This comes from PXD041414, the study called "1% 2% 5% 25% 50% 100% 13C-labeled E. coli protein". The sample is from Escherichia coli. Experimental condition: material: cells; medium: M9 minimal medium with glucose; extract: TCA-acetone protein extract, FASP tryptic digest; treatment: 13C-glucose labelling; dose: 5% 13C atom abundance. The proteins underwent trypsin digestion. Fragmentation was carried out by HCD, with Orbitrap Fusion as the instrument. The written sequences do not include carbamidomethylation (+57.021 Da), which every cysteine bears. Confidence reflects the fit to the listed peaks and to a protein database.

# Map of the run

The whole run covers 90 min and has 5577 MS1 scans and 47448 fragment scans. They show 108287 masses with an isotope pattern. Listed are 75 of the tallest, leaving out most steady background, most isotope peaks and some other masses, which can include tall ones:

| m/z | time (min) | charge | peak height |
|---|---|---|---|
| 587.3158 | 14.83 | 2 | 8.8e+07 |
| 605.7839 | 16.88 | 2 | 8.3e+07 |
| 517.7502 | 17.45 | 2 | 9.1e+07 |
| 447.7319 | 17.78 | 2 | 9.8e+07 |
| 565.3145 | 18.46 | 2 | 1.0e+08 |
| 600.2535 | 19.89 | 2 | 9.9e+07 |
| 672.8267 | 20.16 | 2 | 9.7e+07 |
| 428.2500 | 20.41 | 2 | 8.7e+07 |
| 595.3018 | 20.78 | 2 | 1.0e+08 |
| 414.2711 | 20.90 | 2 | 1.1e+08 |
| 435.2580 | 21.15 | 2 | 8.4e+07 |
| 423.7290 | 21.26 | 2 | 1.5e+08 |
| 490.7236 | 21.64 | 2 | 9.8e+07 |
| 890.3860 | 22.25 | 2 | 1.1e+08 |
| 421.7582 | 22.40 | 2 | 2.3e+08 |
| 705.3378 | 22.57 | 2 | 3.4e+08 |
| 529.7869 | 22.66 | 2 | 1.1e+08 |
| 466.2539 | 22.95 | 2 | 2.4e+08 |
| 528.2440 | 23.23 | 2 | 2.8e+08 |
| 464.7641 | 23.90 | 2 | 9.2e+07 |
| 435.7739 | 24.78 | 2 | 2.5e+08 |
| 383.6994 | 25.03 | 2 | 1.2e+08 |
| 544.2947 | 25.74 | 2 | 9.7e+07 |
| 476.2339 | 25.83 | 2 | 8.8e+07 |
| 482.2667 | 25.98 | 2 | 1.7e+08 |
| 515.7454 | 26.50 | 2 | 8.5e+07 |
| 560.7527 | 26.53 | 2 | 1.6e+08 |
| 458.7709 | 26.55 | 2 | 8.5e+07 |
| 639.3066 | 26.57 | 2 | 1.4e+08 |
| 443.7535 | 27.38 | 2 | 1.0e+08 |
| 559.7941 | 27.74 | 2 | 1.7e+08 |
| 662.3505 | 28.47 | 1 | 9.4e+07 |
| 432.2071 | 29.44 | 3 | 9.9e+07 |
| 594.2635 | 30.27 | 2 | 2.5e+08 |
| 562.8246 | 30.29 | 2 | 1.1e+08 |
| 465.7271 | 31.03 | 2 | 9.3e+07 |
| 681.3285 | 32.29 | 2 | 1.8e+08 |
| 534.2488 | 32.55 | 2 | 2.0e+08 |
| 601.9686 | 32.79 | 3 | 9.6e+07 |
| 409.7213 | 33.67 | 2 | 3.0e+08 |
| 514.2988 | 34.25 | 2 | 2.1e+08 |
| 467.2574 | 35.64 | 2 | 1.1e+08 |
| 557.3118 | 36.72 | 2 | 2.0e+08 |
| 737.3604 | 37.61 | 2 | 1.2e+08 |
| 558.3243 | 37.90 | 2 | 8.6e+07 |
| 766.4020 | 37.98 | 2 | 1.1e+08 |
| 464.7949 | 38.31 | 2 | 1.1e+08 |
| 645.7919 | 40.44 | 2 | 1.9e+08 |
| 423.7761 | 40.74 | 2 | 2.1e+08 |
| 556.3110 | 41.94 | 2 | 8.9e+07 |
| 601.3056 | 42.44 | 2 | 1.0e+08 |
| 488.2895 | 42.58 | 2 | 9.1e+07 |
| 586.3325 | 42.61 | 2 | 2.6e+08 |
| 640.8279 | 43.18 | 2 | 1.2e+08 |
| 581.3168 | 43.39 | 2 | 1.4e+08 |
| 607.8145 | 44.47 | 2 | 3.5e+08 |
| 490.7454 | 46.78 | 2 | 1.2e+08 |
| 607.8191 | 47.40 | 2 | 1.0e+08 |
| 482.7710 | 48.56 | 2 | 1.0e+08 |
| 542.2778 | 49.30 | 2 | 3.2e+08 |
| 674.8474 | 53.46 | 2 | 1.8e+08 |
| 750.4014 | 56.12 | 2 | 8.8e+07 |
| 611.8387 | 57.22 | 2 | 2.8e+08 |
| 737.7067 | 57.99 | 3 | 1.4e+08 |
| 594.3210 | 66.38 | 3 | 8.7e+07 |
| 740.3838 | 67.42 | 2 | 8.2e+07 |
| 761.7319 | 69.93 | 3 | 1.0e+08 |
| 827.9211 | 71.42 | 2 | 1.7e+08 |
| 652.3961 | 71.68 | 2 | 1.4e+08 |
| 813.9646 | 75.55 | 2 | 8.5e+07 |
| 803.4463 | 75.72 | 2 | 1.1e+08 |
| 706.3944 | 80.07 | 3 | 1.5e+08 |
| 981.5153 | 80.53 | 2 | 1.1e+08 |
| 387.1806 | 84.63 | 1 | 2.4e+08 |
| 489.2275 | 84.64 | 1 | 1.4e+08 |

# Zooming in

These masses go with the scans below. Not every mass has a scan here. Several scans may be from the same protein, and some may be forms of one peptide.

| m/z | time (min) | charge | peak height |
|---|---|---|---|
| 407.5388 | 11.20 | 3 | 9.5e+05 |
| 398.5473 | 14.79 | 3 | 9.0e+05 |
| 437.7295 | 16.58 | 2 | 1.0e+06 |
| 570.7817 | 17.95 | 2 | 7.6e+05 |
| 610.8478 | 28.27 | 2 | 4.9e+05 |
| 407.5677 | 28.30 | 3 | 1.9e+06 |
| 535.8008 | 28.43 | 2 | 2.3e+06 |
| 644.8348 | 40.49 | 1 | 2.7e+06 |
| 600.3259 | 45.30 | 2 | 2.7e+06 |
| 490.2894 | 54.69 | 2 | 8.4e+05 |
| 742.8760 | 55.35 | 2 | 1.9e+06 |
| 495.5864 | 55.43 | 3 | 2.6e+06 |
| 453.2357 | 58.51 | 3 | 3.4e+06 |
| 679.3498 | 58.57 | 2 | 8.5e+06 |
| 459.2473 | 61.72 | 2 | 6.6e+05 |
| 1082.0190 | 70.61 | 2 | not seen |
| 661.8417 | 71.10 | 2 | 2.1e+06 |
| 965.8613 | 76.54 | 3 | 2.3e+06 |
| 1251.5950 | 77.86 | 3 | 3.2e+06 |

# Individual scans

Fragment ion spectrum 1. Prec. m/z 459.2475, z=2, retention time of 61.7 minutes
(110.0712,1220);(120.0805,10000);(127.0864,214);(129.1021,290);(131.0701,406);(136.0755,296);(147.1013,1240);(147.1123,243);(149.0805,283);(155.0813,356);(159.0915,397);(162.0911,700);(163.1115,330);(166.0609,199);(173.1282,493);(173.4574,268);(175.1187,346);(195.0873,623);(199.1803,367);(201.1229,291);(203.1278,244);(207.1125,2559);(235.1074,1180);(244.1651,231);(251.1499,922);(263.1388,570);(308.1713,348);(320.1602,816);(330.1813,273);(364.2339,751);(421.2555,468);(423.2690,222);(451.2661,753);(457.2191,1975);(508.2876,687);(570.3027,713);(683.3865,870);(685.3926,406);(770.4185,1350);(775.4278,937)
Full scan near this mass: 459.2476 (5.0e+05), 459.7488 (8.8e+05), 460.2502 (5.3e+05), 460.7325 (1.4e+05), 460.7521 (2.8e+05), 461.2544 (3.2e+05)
Proposed sequence: FSIIHGPF (prob. 99%)
Assigned peaks:
263.1388  y2 +PF
320.1602  y3 +G
457.2191  y4 +H
570.3027  y5 +I
683.3865  y6 +I
770.4185  y7 +S
235.1074  b2 +FS
330.1813  b3-H2O
207.1125  a2
127.0864  internal-GP-CO
155.0813  internal-GP
173.1282  internal-SI-CO
195.0873  internal-HG
201.1229  internal-SI
251.1499  internal-IH
308.1713  internal-IHG
364.2339  internal-IIH
421.2555  internal-IIHG
451.2661  internal-SIIH
110.0712  imm. H
120.0805  imm. F

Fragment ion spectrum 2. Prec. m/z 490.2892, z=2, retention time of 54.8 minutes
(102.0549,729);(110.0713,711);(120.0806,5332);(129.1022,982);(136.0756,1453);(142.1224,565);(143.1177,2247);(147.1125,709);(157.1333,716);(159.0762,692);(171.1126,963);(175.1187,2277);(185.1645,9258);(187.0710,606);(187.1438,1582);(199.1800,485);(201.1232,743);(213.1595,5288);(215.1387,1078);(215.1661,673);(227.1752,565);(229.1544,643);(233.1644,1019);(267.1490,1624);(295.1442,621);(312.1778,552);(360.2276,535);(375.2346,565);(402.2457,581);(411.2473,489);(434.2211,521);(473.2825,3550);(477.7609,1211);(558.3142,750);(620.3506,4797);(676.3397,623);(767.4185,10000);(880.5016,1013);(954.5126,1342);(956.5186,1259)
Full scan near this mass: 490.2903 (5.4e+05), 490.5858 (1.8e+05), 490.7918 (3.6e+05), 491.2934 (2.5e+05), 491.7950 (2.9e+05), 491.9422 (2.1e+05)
Proposed sequence: VLFFAQVR (prob. 99%)
Assigned peaks:
175.1187  y1 +R
402.2457  y3 +QV
473.2825  y4 +A
620.3506  y5 +F
767.4185  y6 +F
880.5016  y7 +L
213.1595  b2 +VL
360.2276  b3 +F
185.1645  a2
267.1490  internal-FF-CO
295.1442  internal-FF
120.0806  imm. F

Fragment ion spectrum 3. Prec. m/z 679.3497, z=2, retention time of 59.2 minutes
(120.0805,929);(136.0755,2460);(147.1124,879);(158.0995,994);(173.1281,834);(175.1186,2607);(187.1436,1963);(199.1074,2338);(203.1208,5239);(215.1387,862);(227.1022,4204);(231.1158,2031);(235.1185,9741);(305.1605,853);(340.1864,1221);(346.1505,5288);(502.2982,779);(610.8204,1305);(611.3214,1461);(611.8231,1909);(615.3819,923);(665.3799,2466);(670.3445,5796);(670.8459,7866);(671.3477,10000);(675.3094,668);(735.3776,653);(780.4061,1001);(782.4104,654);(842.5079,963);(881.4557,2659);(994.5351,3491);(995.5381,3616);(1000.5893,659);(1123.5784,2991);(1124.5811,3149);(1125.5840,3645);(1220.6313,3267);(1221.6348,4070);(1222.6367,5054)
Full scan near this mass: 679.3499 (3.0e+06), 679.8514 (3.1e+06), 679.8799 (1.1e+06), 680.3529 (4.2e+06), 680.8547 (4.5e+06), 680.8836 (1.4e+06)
Proposed sequence: HPELTDMVIFR (prob. 99%)
Assigned peaks:
175.1186  y1 +R
665.3799  y5
780.4061  y6 +D
881.4557  y7 +T
994.5351  y8 +L
1123.5784  y9 +E
1220.6313  y10 +P
610.8204  y10^2
235.1185  b2 +HP
305.1605  y2-NH3
346.1505  b3-H2O
675.3094  b6-H2O
670.3445  precursor-H2O^2
187.1436  internal-LT-CO
199.1074  internal-PE-CO
203.1208  internal-MV-CO
215.1387  internal-LT
227.1022  internal-PE
231.1158  internal-MV
340.1864  internal-PEL
120.0805  imm. F
611.3214  y10^2 M+1
611.8231  y10^2 M+2
670.8459  precursor-H2O^2 M+1
671.3477  precursor-H2O^2 M+2
995.5381  y8 M+1
1124.5811  y9 M+1
1125.5840  y9 M+2
1221.6348  y10 M+1
1222.6367  y10 M+2

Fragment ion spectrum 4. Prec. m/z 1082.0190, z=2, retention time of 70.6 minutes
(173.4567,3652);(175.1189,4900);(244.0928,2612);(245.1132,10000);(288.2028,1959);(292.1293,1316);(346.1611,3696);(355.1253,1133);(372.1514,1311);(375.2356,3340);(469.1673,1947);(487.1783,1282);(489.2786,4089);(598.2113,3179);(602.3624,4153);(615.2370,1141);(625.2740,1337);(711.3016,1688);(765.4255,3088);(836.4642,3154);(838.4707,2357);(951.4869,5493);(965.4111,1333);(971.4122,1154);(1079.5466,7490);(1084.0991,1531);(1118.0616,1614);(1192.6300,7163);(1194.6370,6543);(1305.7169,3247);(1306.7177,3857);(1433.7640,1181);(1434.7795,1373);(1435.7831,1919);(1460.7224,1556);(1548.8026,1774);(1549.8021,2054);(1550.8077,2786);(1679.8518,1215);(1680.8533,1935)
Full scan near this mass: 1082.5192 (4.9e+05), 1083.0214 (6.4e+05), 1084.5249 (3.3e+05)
Proposed sequence: GGEQNEDQLLQDAYLNSLR (prob. 99%)
Assigned peaks:
175.1189  y1 +R
288.2028  y2 +L
375.2356  y3 +S
489.2786  y4 +N
602.3624  y5 +L
765.4255  y6 +Y
836.4642  y7 +A
951.4869  y8 +D
1079.5466  y9 +Q
1192.6300  y10 +L
1305.7169  y11 +L
1433.7640  y12 +Q
1548.8026  y13 +D
244.0928  b3 +GGE
372.1514  b4 +Q
615.2370  b6 +NE
971.4122  b9 +DQL
355.1253  b4-NH3
469.1673  b5-NH3
598.2113  b6-NH3
487.1783  internal-QNED
1306.7177  y11 M+1
1434.7795  y12 M+1
1435.7831  y12 M+2
1549.8021  y13 M+1
1550.8077  y13 M+2

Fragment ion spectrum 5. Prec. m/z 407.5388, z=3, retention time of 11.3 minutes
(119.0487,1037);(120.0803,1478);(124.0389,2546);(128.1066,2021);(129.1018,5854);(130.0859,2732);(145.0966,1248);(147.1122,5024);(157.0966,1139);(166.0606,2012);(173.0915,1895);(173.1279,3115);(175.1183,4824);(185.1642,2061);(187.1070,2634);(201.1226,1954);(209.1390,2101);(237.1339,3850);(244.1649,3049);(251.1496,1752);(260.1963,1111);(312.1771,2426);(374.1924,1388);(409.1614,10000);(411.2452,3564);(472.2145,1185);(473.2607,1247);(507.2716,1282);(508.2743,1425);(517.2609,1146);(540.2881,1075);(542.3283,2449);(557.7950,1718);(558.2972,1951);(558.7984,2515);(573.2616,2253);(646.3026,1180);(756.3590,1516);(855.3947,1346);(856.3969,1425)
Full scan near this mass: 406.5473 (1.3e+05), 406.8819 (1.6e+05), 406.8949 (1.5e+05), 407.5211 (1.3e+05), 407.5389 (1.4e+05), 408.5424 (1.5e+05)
Proposed sequence: LHDVSEEVHR (prob. 99%)
Assigned peaks:
175.1183  y1 +R
312.1771  y2 +H
411.2452  y3 +V
540.2881  y4 +E
756.3590  y6 +SE
251.1496  b2 +LH

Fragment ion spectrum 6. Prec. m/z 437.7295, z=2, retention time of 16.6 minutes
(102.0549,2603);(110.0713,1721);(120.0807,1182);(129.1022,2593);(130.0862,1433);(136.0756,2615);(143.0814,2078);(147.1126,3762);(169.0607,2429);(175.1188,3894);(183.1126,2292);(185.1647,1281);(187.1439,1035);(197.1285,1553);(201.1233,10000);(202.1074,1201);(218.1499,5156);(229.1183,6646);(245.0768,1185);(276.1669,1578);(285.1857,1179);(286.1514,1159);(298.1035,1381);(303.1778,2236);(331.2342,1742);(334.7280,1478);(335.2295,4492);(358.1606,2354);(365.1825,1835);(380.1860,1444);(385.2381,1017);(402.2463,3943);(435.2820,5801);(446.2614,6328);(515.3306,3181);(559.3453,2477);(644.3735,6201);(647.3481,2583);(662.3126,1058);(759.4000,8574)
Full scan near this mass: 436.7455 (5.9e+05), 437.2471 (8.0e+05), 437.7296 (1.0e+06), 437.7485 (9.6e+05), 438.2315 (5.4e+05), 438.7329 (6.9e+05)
Proposed sequence: EGEIDIAK (prob. 99%)
Assigned peaks:
147.1126  y1 +K
218.1499  y2 +A
331.2342  y3 +I
446.2614  y4 +D
559.3453  y5 +I
129.1022  y1-H2O
130.0862  y1-NH3
201.1233  y2-NH3
169.0607  b2-H2O
298.1035  b3-H2O
102.0549  a1
358.1606  internal-EID

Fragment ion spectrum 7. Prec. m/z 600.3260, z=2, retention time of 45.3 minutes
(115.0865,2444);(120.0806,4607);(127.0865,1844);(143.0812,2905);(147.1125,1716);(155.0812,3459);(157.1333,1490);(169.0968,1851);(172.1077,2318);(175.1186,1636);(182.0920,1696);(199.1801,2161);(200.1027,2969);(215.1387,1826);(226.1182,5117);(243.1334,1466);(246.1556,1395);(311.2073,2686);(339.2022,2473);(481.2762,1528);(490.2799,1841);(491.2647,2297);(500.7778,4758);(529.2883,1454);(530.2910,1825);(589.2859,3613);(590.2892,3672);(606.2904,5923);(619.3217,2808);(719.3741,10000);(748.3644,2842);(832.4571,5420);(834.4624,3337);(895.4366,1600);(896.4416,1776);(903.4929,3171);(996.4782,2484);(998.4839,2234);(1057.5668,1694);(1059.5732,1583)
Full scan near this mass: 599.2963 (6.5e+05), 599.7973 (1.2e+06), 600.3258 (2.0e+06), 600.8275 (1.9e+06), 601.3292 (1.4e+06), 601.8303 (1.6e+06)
Proposed sequence: AAGPALLDACLK (prob. 99%)
Assigned peaks:
147.1125  y1 +K
491.2647  y4 +ACL
606.2904  y5 +D
719.3741  y6 +L
832.4571  y7 +L
903.4929  y8 +A
500.7778  y9^2 +P
1057.5668  y10 +G
529.2883  y10^2
143.0812  b2 +AA
200.1027  b3 +G
481.2762  b6 +PAL
182.0920  b3-H2O
115.0865  a2
172.1077  a3
127.0865  internal-GP-CO
155.0812  internal-GP
169.0968  internal-PA
226.1182  internal-AGP
339.2022  internal-GPAL

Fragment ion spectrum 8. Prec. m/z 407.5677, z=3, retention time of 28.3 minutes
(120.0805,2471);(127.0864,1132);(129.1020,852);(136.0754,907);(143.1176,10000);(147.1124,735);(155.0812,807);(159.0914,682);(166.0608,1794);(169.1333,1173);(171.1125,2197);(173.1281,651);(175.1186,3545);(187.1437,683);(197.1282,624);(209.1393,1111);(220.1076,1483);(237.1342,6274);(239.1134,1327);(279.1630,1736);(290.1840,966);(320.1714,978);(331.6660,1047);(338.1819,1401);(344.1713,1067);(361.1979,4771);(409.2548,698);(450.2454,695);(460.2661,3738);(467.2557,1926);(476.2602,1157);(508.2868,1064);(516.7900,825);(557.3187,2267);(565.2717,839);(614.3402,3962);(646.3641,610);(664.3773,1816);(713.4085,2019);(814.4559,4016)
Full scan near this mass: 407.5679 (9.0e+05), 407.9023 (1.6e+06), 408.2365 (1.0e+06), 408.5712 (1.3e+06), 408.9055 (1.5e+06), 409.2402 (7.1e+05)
Proposed sequence: AVVHTVGPVWR (prob. 99%)
Assigned peaks:
175.1186  y1 +R
361.1979  y2 +W
460.2661  y3 +V
557.3187  y4 +P
279.1630  y4^2
614.3402  y5 +G
713.4085  y6 +V
814.4559  y7 +T
476.2602  y8^2 +H
171.1125  b2 +AV
508.2868  b5 +VHT
664.3773  b7 +VG
344.1713  y2-NH3
467.2557  y8-H2O^2
516.7900  y9-H2O^2
646.3641  b7-H2O
143.1176  a2
127.0864  internal-GP-CO
155.0812  internal-GP
169.1333  internal-PV-CO
197.1282  internal-PV
209.1393  internal-VH-CO
237.1342  internal-VH
239.1134  internal-HT
320.1714  internal-VHT-H2O
338.1819  internal-VHT
159.0914  imm. W

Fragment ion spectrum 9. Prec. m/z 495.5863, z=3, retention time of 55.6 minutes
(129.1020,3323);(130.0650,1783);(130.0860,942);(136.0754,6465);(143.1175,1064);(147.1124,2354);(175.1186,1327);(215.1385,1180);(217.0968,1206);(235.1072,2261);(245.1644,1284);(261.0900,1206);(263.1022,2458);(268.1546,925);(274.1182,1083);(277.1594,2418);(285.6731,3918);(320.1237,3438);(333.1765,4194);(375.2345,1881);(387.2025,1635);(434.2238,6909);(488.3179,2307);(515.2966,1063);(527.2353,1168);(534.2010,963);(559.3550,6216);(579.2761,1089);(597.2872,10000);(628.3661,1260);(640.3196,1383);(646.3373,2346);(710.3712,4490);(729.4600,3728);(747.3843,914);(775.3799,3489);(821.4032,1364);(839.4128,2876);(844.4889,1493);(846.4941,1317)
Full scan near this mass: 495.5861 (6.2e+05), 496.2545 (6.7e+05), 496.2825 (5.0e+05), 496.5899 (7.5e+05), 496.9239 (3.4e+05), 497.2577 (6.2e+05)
Proposed sequence: KISWMEIYTGEK (prob. 99%)
Assigned peaks:
147.1124  y1 +K
333.1765  y3 +GE
434.2238  y4 +T
597.2872  y5 +Y
710.3712  y6 +I
839.4128  y7 +E
515.2966  b4
646.3373  b5 +M
775.3799  b6 +E
129.1020  y1-H2O
130.0860  y1-NH3
579.2761  y5-H2O
821.4032  y7-H2O
747.3843  a6
261.0900  internal-ME
274.1182  internal-SW
387.2025  internal-ISW
534.2010  internal-SWME
136.0754  imm. Y

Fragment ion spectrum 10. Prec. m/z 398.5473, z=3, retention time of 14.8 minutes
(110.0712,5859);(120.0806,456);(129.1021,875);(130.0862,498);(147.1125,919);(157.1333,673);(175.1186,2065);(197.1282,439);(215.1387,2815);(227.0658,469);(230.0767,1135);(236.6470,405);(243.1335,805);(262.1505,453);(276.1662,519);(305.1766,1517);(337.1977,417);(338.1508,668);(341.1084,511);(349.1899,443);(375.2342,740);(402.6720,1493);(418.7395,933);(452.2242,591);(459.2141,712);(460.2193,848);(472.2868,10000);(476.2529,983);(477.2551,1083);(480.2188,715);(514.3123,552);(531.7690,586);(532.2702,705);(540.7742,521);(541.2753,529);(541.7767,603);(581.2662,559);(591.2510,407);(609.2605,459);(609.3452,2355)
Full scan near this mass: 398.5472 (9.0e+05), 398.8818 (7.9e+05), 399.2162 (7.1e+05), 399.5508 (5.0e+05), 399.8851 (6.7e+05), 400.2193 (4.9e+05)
Proposed sequence: IEN[Deamidated]GGLHPVTR (prob. 99%)
Assigned peaks:
175.1186  y1 +R
276.1662  y2 +T
375.2342  y3 +V
472.2868  y4 +P
236.6470  y4^2
609.3452  y5 +H
305.1766  y5^2
418.7395  y8^2 +GGL
476.2529  y9^2 +N[Deamidated]
540.7742  y10^2 +E
243.1335  b2 +IE
531.7690  y10-H2O^2
215.1387  a2
197.1282  internal-PV
230.0767  internal-N[Deamidated]GG
110.0712  imm. H
532.2702  y10-H2O^2 M+1
541.2753  y10^2 M+1
541.7767  y10^2 M+2

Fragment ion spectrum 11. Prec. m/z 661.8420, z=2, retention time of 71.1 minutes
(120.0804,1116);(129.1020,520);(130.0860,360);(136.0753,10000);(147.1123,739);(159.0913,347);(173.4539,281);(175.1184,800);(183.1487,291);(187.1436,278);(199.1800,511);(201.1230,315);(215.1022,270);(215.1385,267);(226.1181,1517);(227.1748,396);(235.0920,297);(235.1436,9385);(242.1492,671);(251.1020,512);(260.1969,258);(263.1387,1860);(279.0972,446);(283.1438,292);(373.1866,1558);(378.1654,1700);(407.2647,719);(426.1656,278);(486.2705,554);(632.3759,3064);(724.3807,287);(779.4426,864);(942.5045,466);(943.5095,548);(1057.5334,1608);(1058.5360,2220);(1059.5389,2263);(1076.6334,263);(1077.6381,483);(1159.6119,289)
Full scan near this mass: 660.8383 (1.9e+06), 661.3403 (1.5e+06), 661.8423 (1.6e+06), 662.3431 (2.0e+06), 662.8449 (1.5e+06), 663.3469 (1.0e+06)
Proposed sequence: no reliable match

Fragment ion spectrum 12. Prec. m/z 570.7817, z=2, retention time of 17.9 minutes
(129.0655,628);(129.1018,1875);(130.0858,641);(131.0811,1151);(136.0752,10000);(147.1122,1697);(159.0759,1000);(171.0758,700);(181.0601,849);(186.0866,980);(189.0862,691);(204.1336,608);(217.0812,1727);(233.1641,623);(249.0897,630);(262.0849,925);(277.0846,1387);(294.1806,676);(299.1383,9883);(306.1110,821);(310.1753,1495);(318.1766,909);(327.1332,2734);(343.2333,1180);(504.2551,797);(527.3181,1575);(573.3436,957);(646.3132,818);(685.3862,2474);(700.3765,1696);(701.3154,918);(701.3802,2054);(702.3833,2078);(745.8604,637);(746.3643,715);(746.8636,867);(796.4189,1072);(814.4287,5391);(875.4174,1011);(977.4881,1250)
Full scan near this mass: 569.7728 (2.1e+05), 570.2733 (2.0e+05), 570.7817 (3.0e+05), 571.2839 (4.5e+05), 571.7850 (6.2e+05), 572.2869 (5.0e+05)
Proposed sequence: YYQ[Deamidated]GTPSPVK (prob. 99%)
Assigned peaks:
147.1122  y1 +K
343.2333  y3 +PV
527.3181  y5 +PS
685.3862  y7 +GT
814.4287  y8 +Q[Deamidated]
977.4881  y9 +Y
327.1332  b2 +YY
129.1018  y1-H2O
130.0858  y1-NH3
796.4189  y8-H2O
299.1383  a2
131.0811  internal-GT-CO
159.0759  internal-GT
136.0752  imm. Y

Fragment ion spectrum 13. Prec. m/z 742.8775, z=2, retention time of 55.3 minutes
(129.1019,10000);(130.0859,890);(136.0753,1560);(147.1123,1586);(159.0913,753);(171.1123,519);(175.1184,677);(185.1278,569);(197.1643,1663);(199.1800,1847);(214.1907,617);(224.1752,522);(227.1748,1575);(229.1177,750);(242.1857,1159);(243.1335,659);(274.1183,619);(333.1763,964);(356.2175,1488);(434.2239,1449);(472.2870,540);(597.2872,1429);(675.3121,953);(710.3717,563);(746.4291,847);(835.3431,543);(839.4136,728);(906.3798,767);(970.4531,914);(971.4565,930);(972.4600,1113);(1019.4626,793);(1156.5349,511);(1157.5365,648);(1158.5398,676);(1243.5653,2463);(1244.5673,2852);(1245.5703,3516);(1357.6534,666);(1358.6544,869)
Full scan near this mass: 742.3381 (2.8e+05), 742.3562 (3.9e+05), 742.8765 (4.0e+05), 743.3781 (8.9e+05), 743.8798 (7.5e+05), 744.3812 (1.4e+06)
The same neutral mass as scan 9, in a different charge state and at about the same time. The peaks in common include scan 9's y1, y3, y4, y5, y6 and y7.
Proposed sequence: KISWMEIYTGEK (prob. 99%)
Assigned peaks:
147.1123  y1 +K
333.1763  y3 +GE
434.2239  y4 +T
597.2872  y5 +Y
710.3717  y6 +I
839.4136  y7 +E
970.4531  y8 +M
1156.5349  y9 +W
1243.5653  y10 +S
242.1857  b2 +KI
129.1019  y1-H2O
130.0859  y1-NH3
224.1752  b2-H2O
214.1907  a2
136.0753  imm. Y
159.0913  imm. W
971.4565  y8 M+1
972.4600  y8 M+2
1157.5365  y9 M+1
1158.5398  y9 M+2
1244.5673  y10 M+1
1245.5703  y10 M+2

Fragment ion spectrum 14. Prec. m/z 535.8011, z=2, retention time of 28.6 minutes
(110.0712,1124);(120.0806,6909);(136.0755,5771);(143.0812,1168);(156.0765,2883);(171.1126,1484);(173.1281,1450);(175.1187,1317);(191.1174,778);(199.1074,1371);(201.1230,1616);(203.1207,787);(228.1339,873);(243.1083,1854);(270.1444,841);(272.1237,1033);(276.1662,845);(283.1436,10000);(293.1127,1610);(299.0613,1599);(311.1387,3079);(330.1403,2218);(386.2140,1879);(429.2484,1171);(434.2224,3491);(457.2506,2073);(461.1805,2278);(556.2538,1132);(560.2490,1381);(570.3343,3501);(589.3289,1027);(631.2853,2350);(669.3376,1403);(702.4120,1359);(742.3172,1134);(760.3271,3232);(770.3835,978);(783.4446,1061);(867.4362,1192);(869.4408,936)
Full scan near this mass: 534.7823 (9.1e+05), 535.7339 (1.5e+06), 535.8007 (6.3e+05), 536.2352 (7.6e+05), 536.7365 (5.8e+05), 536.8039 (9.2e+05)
Proposed sequence: SSLNVLAPGGR (prob. 90%)
Assigned peaks:
175.1187  y1 +R
386.2140  y4 +PGG
457.2506  y5 +A
570.3343  y6 +L
783.4446  y8 +NV
270.1444  b3-H2O
Likely co-fragmented peptide: LSPTLAM[Oxidation]YR [z=2] - b2 201.1230, y4 556.2538, y5 669.3376, y6 770.3835, y7 867.4362

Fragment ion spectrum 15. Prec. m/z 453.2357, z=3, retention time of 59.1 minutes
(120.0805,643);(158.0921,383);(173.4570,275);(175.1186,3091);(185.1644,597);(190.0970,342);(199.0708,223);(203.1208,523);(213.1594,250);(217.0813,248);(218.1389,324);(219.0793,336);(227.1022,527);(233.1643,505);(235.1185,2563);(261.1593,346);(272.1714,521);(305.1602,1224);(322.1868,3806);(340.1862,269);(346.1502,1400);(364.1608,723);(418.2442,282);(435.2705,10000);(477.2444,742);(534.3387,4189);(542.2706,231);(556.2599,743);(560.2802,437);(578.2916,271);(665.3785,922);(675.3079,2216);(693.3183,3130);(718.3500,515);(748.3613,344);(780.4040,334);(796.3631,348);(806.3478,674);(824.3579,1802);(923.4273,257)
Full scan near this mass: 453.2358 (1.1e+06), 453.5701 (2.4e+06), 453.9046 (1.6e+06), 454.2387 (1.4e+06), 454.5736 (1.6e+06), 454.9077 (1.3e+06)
The same neutral mass as scan 3, at another charge and at about the same time. Shared peaks include that scan's b2, y1, y5 and y6.
Proposed sequence: HPELTDMVIFR (prob. 99%)
Assigned peaks:
175.1186  y1 +R
322.1868  y2 +F
435.2705  y3 +I
218.1389  y3^2
534.3387  y4 +V
665.3785  y5 +M
780.4040  y6 +D
235.1185  b2 +HP
364.1608  b3 +E
477.2444  b4 +L
578.2916  b5 +T
693.3183  b6 +D
824.3579  b7 +M
923.4273  b8 +V
158.0921  y1-NH3
305.1602  y2-NH3
418.2442  y3-NH3
346.1502  b3-H2O
560.2802  b5-H2O
675.3079  b6-H2O
806.3478  b7-H2O
796.3631  a7
185.1644  internal-VI-CO
199.0708  internal-TD-H2O
213.1594  internal-VI
217.0813  internal-TD
227.1022  internal-PE
233.1643  internal-IF-CO
261.1593  internal-IF
340.1862  internal-PEL
556.2599  internal-PELTD
120.0805  imm. F

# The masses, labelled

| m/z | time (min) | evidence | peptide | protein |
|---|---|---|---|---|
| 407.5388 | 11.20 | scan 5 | LHDVSEEVHR | rpoD |
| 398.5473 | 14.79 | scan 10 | IEN[Deamidated]GGLHPVTR | pheS |
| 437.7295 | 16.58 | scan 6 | EGEIDIAK | rpoD |
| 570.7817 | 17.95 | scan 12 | YYQ[Deamidated]GTPSPVK | icd |
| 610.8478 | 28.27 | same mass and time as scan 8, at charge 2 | AVVHTVGPVWR | ymdB |
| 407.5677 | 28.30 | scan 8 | AVVHTVGPVWR | ymdB |
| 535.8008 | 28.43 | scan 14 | SSLNVLAPGGR | rsmH |
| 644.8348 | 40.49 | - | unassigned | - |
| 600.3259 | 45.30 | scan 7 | AAGPALLDACLK | ymdB |
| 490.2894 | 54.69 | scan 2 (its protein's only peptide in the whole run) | VLFFAQVR | moaD (rests on one peptide) |
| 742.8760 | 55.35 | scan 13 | KISWMEIYTGEK | icd |
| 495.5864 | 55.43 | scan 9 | KISWMEIYTGEK | icd |
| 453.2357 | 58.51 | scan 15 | HPELTDMVIFR | icd |
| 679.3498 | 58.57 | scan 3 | HPELTDMVIFR | icd |
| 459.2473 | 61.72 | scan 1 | FSIIHGPF | rsmH |
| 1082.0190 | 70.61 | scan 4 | GGEQNEDQLLQDAYLNSLR | ymdB |
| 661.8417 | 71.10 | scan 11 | unassigned | - |
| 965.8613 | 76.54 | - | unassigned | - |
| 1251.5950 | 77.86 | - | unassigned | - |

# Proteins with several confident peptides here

- Scans 1 and 14: 2 peptides of Ribosomal RNA small subunit methyltransferase H (rsmH, P60391). These scans cover residues 72-79 and 225-235 of its 313 residues.
- Scans 3, 9, 12, 13 and 15: 3 peptides of Isocitrate dehydrogenase [NADP] (icd, P08200). These scans cover residues 62-73 and 133-153 of its 416 residues.
- Scans 4, 7 and 8: 3 peptides of O-acetyl-ADP-ribose deacetylase (ymdB, P0A8D8). These scans cover residues 41-52 and 77-106 of its 177 residues.
- Scans 5 and 6: 2 peptides of RNA polymerase sigma factor RpoD (rpoD, P00579). These scans cover residues 114-121 and 330-339 of its 613 residues.